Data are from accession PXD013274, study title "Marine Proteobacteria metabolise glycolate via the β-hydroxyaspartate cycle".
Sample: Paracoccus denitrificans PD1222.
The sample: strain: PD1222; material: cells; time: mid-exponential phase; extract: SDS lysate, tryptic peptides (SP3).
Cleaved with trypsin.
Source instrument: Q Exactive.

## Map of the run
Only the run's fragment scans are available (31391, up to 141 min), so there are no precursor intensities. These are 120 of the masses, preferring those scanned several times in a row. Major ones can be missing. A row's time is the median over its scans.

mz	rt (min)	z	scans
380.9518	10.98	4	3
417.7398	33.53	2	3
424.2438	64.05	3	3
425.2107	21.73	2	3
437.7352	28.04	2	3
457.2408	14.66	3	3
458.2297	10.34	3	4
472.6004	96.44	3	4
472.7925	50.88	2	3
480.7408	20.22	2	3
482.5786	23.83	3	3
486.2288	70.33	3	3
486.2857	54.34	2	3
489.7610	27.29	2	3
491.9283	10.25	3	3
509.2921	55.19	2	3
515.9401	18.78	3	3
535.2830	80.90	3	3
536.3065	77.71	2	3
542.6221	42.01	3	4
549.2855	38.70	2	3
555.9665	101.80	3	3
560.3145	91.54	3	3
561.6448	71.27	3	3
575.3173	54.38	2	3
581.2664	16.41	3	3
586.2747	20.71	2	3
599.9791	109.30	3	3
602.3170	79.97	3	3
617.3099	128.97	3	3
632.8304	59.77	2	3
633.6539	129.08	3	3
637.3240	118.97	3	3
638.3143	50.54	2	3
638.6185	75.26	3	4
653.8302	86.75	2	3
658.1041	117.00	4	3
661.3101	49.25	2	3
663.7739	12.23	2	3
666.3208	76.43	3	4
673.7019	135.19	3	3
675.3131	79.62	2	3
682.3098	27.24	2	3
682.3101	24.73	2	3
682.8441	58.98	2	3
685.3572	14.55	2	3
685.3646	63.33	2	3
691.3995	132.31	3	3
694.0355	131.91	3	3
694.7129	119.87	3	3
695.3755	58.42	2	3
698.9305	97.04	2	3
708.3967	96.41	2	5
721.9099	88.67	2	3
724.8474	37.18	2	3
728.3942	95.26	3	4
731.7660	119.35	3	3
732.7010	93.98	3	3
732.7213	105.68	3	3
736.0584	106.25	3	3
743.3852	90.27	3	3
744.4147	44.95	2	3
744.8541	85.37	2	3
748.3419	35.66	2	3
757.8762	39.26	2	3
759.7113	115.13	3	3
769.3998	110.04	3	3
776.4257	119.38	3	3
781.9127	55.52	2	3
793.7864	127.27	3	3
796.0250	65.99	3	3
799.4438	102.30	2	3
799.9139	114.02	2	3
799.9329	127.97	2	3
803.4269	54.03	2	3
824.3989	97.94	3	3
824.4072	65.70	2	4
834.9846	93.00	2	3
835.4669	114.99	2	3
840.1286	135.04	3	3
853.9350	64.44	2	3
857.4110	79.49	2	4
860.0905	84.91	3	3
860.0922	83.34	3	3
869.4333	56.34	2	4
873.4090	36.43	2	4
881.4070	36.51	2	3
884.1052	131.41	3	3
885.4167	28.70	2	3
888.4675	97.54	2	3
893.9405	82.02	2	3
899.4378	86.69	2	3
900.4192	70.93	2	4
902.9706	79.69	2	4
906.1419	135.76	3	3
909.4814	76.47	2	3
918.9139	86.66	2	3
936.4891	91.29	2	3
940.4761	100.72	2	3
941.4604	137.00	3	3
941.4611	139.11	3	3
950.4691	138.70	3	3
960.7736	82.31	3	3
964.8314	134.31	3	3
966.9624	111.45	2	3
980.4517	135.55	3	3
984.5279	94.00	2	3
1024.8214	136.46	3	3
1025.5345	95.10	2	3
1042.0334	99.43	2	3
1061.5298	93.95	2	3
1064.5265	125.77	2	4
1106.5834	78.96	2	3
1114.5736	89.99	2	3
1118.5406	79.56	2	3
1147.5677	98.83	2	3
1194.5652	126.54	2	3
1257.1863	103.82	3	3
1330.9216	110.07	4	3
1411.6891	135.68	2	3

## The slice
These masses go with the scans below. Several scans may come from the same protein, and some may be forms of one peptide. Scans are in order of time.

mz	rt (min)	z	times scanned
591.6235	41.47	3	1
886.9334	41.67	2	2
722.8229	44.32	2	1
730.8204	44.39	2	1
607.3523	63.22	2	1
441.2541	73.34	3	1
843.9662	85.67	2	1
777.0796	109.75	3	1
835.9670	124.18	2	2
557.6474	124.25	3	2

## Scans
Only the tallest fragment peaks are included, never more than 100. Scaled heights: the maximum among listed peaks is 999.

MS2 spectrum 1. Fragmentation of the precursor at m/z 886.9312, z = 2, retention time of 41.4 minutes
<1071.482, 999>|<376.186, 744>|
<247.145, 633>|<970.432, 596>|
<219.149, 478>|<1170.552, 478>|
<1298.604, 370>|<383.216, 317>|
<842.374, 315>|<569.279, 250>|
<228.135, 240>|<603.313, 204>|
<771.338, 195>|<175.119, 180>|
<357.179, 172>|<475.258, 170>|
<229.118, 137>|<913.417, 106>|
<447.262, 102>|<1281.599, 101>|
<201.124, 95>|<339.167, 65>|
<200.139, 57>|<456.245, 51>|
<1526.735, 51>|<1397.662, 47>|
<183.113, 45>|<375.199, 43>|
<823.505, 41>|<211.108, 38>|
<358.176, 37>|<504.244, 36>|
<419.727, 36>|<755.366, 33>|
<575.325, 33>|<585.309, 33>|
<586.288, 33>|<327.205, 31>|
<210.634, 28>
Best candidate: FVEVQVTGAASDADAHR, probability 99%
Source protein: Arginine biosynthesis bifunctional protein ArgJ (argJ, A1B590)
Explained peaks: 175.119 is y1 | 183.113 is VT-H2O internal | 200.139 is VQ-CO internal | 201.124 is VT internal | 211.108 is VE-H2O internal | 219.149 is a2 | 228.135 is VQ internal | 229.118 is VE internal | 247.145 is b2 | 327.205 is VQV internal | 339.167 is EVQ-H2O internal | 357.179 is EVQ internal | 358.176 is b3-H2O | 376.186 is b3 | 383.216 is y3 | 447.262 is a4 | 456.245 is VEVQ internal | 475.258 is b4 | 569.279 is y5 | 585.309 is b5-H2O | 586.288 is b5-NH3 | 603.313 is b5 | 771.338 is y7 | 842.374 is y8 | 913.417 is y9 | 970.432 is y10 | 1071.482 is y11 | 1170.552 is y12 | 1298.604 is y13 | 1397.662 is y14 | 1526.735 is y15

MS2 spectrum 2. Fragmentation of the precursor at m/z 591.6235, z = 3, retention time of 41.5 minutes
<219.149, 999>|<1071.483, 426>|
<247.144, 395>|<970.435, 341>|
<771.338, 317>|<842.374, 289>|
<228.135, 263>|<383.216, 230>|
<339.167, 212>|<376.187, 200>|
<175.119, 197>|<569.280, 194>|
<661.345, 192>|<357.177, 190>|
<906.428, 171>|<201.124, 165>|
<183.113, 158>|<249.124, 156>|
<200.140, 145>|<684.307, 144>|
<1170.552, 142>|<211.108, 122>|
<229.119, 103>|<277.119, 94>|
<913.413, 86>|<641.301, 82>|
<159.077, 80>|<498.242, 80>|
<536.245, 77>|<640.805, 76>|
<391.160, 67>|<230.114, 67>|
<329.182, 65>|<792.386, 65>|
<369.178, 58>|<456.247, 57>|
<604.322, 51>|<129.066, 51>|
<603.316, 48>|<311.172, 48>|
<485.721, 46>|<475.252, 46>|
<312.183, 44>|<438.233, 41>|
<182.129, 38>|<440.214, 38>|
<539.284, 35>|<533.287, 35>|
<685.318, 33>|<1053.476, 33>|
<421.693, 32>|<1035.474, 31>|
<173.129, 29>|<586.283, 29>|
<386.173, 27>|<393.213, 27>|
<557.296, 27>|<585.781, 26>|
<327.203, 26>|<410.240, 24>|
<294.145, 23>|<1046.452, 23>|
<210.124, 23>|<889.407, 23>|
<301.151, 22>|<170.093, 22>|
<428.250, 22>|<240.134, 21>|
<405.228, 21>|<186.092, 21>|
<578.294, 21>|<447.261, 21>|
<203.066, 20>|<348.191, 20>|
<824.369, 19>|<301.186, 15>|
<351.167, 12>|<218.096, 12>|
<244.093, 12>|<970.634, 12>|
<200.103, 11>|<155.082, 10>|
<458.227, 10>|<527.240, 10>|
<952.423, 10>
Same neutral mass as scan 1, at another charge and at about the same time. Shared peaks include scan 1's y3, y5, y7, y8, y9, y10, y11 and y12.
Best candidate: FVEVQVTGAASDADAHR, probability 99%
Source protein: Arginine biosynthesis bifunctional protein ArgJ (argJ, A1B590)
Explained peaks: 129.066 is GA internal | 159.077 is TG internal | 173.129 is VT-CO internal | 175.119 is y1 | 183.113 is VT-H2O internal | 200.103 is GAA internal | 200.140 is VQ-CO internal | 201.124 is VT internal | 203.066 is SD internal | 211.108 is VE-H2O internal | 219.149 is a2 | 228.135 is VQ internal | 229.119 is VE internal | 230.114 is TGA internal | 247.144 is b2 | 301.151 is TGAA internal | 311.172 is QVT-H2O internal | 327.203 is VQV internal | 329.182 is QVT internal | 339.167 is EVQ-H2O internal | 348.191 is a3 | 357.177 is EVQ internal | 376.187 is b3 | 383.216 is y3 | 386.173 is y7++ | 421.693 is y8++ | 428.250 is VQVT internal | 447.261 is a4 | 456.247 is VEVQ internal | 475.252 is b4 | 485.721 is y10++ | 498.242 is y4 | 527.240 is y11-H2O++ | 536.245 is y11++ | 569.280 is y5 | 585.781 is y12++ | 586.283 is b5-NH3 | 603.316 is b5 | 640.805 is y13-H2O++ | 641.301 is y13-NH3++ | 684.307 is y6 | 771.338 is y7 | 824.369 is y8-H2O | 842.374 is y8 | 913.413 is y9 | 952.423 is y10-H2O | 970.435 is y10 | 1053.476 is y11-H2O | 1071.483 is y11 | 1170.552 is y12
Likely interfering peptide: FENMGAQMVR, charge 2, m/z 591.77; its peaks: 277.119 is b2 | 391.160 is b3 | 405.228 is y3 | 533.287 is y4 | 604.322 is y5 | 661.345 is y6 | 792.386 is y7 | 906.428 is y8 | 1035.474 is y9

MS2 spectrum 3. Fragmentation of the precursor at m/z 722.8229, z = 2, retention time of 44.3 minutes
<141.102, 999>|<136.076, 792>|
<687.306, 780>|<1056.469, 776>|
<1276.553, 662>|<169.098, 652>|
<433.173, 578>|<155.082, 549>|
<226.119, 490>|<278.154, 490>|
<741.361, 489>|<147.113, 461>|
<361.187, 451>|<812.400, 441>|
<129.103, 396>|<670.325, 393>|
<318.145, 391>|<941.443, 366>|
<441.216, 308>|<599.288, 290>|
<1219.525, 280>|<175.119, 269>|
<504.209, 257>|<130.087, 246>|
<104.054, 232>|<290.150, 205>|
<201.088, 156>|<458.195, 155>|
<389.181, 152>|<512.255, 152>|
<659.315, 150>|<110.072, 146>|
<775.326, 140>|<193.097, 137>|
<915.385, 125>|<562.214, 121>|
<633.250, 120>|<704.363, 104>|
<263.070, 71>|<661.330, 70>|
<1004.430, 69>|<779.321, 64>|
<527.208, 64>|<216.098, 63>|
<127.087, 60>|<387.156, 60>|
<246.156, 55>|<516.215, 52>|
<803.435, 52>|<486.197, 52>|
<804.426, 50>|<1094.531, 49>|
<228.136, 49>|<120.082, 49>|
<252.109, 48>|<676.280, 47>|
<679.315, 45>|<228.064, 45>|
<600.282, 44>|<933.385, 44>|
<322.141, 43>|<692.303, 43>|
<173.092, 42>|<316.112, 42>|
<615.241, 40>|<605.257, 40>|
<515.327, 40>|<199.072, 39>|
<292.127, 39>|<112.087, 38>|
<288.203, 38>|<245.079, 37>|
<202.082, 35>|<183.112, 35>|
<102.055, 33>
Best candidate: APGYDEAAASAYMK, probability 99%
Source protein: Arginine biosynthesis bifunctional protein ArgJ (argJ, A1B590)
Explained peaks: 102.055 is Imm-E | 104.054 is Imm-M | 127.087 is PG-CO internal | 129.103 is y1-H2O | 130.087 is y1-NH3 | 136.076 is Imm-Y | 141.102 is a2 | 147.113 is y1 | 155.082 is PG internal | 169.098 is b2 | 173.092 is EA-CO internal | 201.088 is EA internal | 226.119 is b3 | 245.079 is DE internal | 278.154 is y2 | 316.112 is DEA internal | 318.145 is PGY internal | 322.141 is SAY internal | 361.187 is a4 | 389.181 is b4 | 433.173 is PGYD internal | 441.216 is y3 | 486.197 is b5-H2O | 504.209 is b5 | 512.255 is y4 | 562.214 is PGYDE internal | 599.288 is y5 | 605.257 is a6 | 615.241 is b6-H2O | 633.250 is b6 | 670.325 is y6 | 687.306 is y13++ | 741.361 is y7 | 775.326 is b8 | 812.400 is y8 | 915.385 is b10-H2O | 941.443 is y9 | 1004.430 is b11 | 1056.469 is y10 | 1219.525 is y11 | 1276.553 is y12

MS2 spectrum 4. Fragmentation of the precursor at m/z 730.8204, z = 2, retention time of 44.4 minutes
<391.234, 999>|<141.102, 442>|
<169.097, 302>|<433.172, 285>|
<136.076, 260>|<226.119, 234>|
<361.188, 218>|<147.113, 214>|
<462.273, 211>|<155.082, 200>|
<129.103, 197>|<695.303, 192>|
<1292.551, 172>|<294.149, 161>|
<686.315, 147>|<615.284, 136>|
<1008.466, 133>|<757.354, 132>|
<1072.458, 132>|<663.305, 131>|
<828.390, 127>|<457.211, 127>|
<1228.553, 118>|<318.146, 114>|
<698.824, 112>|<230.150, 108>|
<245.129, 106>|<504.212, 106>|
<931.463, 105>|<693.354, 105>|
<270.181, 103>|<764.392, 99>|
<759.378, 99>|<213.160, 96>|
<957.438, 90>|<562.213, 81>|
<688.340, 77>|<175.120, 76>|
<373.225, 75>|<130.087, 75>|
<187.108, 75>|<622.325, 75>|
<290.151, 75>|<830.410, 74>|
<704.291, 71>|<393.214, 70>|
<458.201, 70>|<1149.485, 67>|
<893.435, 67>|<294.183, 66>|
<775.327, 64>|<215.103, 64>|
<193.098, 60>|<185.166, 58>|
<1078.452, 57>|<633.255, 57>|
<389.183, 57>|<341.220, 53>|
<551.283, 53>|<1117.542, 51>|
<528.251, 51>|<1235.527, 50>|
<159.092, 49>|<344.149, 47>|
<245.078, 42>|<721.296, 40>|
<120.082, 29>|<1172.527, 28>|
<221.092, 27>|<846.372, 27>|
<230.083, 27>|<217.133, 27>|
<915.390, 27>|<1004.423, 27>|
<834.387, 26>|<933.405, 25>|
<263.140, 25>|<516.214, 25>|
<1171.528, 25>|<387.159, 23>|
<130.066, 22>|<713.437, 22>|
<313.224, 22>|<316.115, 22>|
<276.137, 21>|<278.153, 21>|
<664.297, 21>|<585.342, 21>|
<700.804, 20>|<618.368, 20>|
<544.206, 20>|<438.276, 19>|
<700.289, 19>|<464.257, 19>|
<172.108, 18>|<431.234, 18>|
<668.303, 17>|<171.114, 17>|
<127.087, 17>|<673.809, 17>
Against scan 3, this peptide measures about 15.99 Da heavier. The peaks in common include scan 3's b2, b3, b4, b5, b6, b8, b11 and y1. Shifted by that mass: that scan's y2 to 294.149, y3 to 457.211, y4 to 528.251, y5 to 615.284, y6 to 686.315.
Best candidate: APGYDEAAASAYM(ox)K, probability 99%
Source protein: Arginine biosynthesis bifunctional protein ArgJ (argJ, A1B590)
Explained peaks: 129.103 is y1-H2O | 130.087 is y1-NH3 | 136.076 is Imm-Y | 141.102 is a2 | 147.113 is y1 | 169.097 is b2 | 226.119 is b3 | 230.150 is y2-CH4SO | 276.137 is y2-H2O | 294.149 is y2 | 316.115 is DEA internal | 318.146 is PGY internal | 361.188 is a4 | 389.183 is b4 | 393.214 is y3-CH4SO | 433.172 is PGYD internal | 457.211 is y3 | 504.212 is b5 | 528.251 is y4 | 551.283 is y5-CH4SO | 562.213 is PGYDE internal | 615.284 is y5 | 622.325 is y6-CH4SO | 633.255 is b6 | 663.305 is y13-CH4SO++ | 668.303 is y6-H2O | 686.315 is y6 | 693.354 is y7-CH4SO | 695.303 is y13++ | 698.824 is p-CH4SO++ | 704.291 is b7 | 757.354 is y7 | 764.392 is y8-CH4SO | 775.327 is b8 | 828.390 is y8 | 846.372 is b9 | 893.435 is y9-CH4SO | 915.390 is b10-H2O | 933.405 is b10 | 957.438 is y9 | 1004.423 is b11 | 1008.466 is y10-CH4SO | 1072.458 is y10 | 1149.485 is b12-H2O | 1171.528 is y11-CH4SO | 1228.553 is y12-CH4SO | 1235.527 is y11 | 1292.551 is y12
Likely interfering peptide: DVEWTAAGAEAANR, charge 2, m/z 730.84; its peaks: 175.120 is y1 | 215.103 is b2 | 344.149 is b3 | 431.234 is y4 | 688.340 is y7 | 759.378 is y8 | 830.410 is y9 | 931.463 is y10 | 1117.542 is y11 | 1172.527 is b12

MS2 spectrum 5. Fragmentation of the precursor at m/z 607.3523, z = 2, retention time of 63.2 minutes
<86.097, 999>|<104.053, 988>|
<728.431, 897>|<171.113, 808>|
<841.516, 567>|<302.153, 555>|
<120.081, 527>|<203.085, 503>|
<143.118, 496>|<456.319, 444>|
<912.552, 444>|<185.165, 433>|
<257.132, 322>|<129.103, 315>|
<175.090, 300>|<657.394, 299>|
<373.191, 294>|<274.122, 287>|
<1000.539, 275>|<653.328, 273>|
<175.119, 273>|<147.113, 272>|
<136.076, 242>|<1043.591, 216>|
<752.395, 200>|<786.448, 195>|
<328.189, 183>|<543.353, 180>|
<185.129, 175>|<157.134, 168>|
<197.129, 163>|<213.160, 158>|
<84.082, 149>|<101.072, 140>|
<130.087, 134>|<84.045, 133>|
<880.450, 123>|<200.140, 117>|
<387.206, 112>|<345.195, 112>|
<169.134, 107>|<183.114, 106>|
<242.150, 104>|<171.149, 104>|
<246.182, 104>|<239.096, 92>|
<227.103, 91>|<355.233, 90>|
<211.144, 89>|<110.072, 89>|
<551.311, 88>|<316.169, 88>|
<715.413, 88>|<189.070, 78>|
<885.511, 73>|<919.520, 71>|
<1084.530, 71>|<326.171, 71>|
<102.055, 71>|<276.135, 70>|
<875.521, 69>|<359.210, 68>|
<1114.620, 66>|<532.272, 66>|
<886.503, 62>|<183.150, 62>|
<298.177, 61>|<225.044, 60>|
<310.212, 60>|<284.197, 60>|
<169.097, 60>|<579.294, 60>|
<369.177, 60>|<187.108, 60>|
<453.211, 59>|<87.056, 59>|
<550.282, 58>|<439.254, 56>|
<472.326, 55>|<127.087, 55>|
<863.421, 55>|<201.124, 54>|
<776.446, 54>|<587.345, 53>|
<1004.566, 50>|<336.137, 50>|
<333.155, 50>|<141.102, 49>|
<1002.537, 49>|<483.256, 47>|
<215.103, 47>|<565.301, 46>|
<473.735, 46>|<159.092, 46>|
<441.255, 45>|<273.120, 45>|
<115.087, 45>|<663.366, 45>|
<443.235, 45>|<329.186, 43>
Best candidate: VAMAIANSPLVK, probability 99%
Source protein: Arginine biosynthesis bifunctional protein ArgJ (argJ, A1B590)
Explained peaks: 84.082 is Imm-K-NH3 | 86.097 is Imm-L/I | 87.056 is Imm-N | 104.053 is Imm-M | 129.103 is y1-H2O | 130.087 is y1-NH3 | 143.118 is a2 | 147.113 is y1 | 157.134 is AI-CO internal | 171.113 is b2 | 175.090 is AM-CO internal | 183.150 is PL-CO internal | 185.129 is AI internal | 185.165 is LV-CO internal | 203.085 is AM internal | 211.144 is PL internal | 213.160 is LV internal | 246.182 is y2 | 273.120 is ANS internal | 274.122 is AMA internal | 298.177 is SPL internal | 302.153 is b3 | 310.212 is PLV internal | 316.169 is MAI internal | 345.195 is a4 | 373.191 is b4 | 387.206 is AMAI internal | 456.319 is y4 | 543.353 is y5 | 657.394 is y6 | 728.431 is y7 | 841.516 is y8 | 912.552 is y9 | 1043.591 is y10 | 1114.620 is y11
Likely interfering peptide: MGFQVTVYDR, charge 2, m/z 608.29; its peaks: 175.119 is y1 | 189.070 is b2 | 336.137 is b3 | 453.211 is y3 | 653.328 is y5 | 752.395 is y6 | 880.450 is y7

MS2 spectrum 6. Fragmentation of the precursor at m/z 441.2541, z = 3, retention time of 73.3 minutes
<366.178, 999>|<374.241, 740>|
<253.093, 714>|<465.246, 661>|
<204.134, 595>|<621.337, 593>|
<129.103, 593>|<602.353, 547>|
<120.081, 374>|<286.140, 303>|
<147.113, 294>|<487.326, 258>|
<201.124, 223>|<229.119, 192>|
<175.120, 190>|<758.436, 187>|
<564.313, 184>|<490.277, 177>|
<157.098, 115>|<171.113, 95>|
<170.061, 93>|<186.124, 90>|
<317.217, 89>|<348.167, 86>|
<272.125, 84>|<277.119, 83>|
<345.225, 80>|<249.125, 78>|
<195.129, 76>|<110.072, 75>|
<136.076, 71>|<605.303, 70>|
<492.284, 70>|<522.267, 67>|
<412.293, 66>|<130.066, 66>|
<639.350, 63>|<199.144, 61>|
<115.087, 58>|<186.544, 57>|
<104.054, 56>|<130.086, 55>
Best candidate: DHLVVGVDLGLGK, probability 99%
Source protein: Arginine biosynthesis bifunctional protein ArgJ (argJ, A1B590)
Explained peaks: 110.072 is Imm-H | 129.103 is y1-H2O | 130.086 is y1-NH3 | 147.113 is y1 | 157.098 is VG internal | 171.113 is LG internal | 186.124 is y2-H2O | 199.144 is VV internal | 201.124 is DL-CO internal | 204.134 is y2 | 229.119 is DL internal | 253.093 is b2 | 272.125 is GVD internal | 286.140 is DLG internal | 317.217 is y3 | 348.167 is b3-H2O | 366.178 is b3 | 374.241 is y4 | 465.246 is b4 | 487.326 is y5 | 564.313 is b5 | 602.353 is y6 | 621.337 is b6 | 758.436 is y8

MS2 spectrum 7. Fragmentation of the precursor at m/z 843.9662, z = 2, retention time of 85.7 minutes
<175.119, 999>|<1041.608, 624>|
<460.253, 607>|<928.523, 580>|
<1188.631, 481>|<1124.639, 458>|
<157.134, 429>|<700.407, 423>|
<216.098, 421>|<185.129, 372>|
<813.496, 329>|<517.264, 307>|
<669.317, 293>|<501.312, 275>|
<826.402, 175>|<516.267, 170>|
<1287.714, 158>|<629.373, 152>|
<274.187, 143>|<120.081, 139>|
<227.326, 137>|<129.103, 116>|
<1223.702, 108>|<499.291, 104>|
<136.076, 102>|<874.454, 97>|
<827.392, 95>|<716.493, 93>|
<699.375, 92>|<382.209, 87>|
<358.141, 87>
Best candidate: ALSQVM(ox)LDLAQQVVR, probability 99%
Source protein: Arginine biosynthesis bifunctional protein ArgJ (argJ, A1B590)
Explained peaks: 157.134 is a2 | 175.119 is y1 | 185.129 is b2 | 216.098 is SQ internal | 274.187 is y2 | 382.209 is b4-H2O | 499.291 is b5 | 501.312 is y4 | 629.373 is y5 | 699.375 is y12-H2O++ | 700.407 is y6 | 813.496 is y7 | 928.523 is y8 | 1041.608 is y9 | 1124.639 is y10-CH4SO | 1188.631 is y10 | 1287.714 is y11

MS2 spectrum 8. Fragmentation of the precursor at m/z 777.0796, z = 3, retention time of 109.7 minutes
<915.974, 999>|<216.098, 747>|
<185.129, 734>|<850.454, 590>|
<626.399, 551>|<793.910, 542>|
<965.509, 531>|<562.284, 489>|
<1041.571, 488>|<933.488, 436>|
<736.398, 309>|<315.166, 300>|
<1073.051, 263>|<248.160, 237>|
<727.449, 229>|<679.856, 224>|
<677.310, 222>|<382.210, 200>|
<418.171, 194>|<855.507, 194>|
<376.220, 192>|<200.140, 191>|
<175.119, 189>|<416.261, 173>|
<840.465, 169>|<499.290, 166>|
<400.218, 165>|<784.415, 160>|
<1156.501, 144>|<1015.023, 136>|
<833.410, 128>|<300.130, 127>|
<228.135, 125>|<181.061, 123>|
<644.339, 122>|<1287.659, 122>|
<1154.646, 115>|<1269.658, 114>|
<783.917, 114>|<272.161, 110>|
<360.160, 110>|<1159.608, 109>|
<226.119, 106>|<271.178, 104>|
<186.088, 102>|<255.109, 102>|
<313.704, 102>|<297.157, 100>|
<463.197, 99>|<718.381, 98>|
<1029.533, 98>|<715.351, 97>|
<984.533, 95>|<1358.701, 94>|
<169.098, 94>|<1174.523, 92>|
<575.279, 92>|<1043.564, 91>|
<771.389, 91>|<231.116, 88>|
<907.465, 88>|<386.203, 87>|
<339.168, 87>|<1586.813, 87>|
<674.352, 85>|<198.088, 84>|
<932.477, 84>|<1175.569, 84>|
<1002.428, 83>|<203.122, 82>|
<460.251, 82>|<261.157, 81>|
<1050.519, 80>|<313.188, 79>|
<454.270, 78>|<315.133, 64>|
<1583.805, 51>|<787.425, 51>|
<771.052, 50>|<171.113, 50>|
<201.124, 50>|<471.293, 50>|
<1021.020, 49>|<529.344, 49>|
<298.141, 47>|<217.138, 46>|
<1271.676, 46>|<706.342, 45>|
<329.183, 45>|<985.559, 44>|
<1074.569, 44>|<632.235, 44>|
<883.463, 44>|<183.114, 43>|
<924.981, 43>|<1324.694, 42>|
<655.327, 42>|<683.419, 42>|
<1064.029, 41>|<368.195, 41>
Best candidate: ALSQVMLDLAQQVVRDGEGATK, probability 99%
Source protein: Arginine biosynthesis bifunctional protein ArgJ (argJ, A1B590)
Explained peaks: 183.114 is LS-H2O internal | 185.129 is b2 | 198.088 is SQ-H2O internal | 200.140 is QV-CO internal | 201.124 is LS internal | 203.122 is VM-CO internal | 216.098 is SQ internal | 228.135 is QV internal | 231.116 is VM internal | 248.160 is y2 | 272.161 is b3 | 297.157 is SQV-H2O internal | 313.188 is LAQ internal | 315.133 is GEGA internal | 315.166 is SQV internal | 329.183 is LSQ internal | 360.160 is MLD internal | 376.220 is y4 | 382.210 is b4-H2O | 400.218 is b4 | 471.293 is a5 | 499.290 is b5 | 562.284 is y6 | 644.339 is y12++ | 677.310 is y7 | 679.856 is y13++ | 736.398 is y14++ | 793.910 is y15++ | 833.410 is y8 | 850.454 is y16++ | 907.465 is y17-NH3++ | 915.974 is y17++ | 932.477 is y9 | 965.509 is y18++ | 1021.020 is y19-NH3++ | 1029.533 is y19++ | 1073.051 is y20++ | 1159.608 is y11 | 1269.658 is y12-H2O | 1287.659 is y12 | 1358.701 is y13 | 1586.813 is y15

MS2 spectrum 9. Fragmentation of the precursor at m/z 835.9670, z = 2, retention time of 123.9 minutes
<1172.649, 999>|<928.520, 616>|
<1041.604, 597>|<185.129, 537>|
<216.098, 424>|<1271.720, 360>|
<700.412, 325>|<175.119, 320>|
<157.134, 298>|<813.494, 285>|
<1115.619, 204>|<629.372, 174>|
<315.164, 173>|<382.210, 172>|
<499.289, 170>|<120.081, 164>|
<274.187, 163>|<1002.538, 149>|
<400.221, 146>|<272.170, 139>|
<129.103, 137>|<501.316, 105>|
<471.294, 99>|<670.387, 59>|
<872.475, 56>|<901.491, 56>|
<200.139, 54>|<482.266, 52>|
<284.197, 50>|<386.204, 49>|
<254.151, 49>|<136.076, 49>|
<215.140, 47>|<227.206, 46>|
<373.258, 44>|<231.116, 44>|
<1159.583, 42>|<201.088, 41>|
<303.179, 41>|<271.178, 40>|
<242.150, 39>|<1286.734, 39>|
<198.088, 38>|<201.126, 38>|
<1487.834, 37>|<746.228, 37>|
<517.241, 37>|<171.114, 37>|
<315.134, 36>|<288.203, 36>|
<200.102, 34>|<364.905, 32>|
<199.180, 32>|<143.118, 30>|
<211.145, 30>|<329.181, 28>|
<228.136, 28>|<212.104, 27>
Against scan 7, the neutral mass is about 16.00 Da lighter. Shared peaks include that scan's y1, y2, y4, y5, y6, y7, y8 and y9. Moved by the same mass: scan 7's y10 to 1172.649, y11 to 1271.720.
Best candidate: ALSQVMLDLAQQVVR, probability 99%
Source protein: Arginine biosynthesis bifunctional protein ArgJ (argJ, A1B590)
Explained peaks: 157.134 is a2 | 175.119 is y1 | 185.129 is b2 | 198.088 is SQ-H2O internal | 200.102 is AQ internal | 200.139 is QV-CO internal | 201.126 is LS internal | 216.098 is SQ internal | 228.136 is QV internal | 231.116 is VM internal | 254.151 is b3-H2O | 274.187 is y2 | 315.164 is SQV internal | 329.181 is LSQ internal | 373.258 is y3 | 382.210 is b4-H2O | 400.221 is b4 | 471.294 is a5 | 482.266 is b5-NH3 | 499.289 is b5 | 501.316 is y4 | 629.372 is y5 | 700.412 is y6 | 813.494 is y7 | 928.520 is y8 | 1041.604 is y9 | 1172.649 is y10 | 1271.720 is y11

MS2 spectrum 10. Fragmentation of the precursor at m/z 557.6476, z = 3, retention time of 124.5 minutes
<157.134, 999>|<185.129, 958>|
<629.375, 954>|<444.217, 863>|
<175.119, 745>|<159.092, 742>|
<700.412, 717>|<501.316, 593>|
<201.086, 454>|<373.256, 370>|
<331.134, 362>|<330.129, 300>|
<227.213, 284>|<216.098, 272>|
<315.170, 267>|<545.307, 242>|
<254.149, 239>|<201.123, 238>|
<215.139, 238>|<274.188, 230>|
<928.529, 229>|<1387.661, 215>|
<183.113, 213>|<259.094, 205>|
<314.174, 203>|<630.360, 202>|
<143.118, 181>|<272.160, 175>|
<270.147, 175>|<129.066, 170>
The same neutral mass as scan 9, in a different charge state. Recurring here: that scan's b2, y1, y2, y3, y4, y5, y6 and y8.
Best candidate: ALSQVMLDLAQQVVR, probability 99%
Source protein: Arginine biosynthesis bifunctional protein ArgJ (argJ, A1B590)
Explained peaks: 157.134 is a2 | 175.119 is y1 | 183.113 is LS-H2O internal | 185.129 is b2 | 201.123 is LS internal | 216.098 is SQ internal | 254.149 is b3-H2O | 272.160 is b3 | 274.188 is y2 | 315.170 is SQV internal | 373.256 is y3 | 501.316 is y4 | 629.375 is y5 | 700.412 is y6 | 928.529 is y8

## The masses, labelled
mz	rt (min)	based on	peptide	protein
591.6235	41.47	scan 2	FVEVQVTGAASDADAHR	argJ
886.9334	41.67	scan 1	FVEVQVTGAASDADAHR	argJ
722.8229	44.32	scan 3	APGYDEAAASAYMK	argJ
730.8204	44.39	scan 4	APGYDEAAASAYM(ox)K	argJ
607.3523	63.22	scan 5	VAMAIANSPLVK	argJ
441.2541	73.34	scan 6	DHLVVGVDLGLGK	argJ
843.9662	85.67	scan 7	ALSQVM(ox)LDLAQQVVR	argJ
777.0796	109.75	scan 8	ALSQVMLDLAQQVVRDGEGATK	argJ
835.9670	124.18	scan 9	ALSQVMLDLAQQVVR	argJ
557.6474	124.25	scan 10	ALSQVMLDLAQQVVR	argJ

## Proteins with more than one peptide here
- Scans 1, 2, 3, 4, 5, 6, 7, 8, 9 and 10: 6 peptides of Arginine biosynthesis bifunctional protein ArgJ (argJ, A1B590). These scans cover residues 320-370, 415-428 and 430-442 of its 465 residues.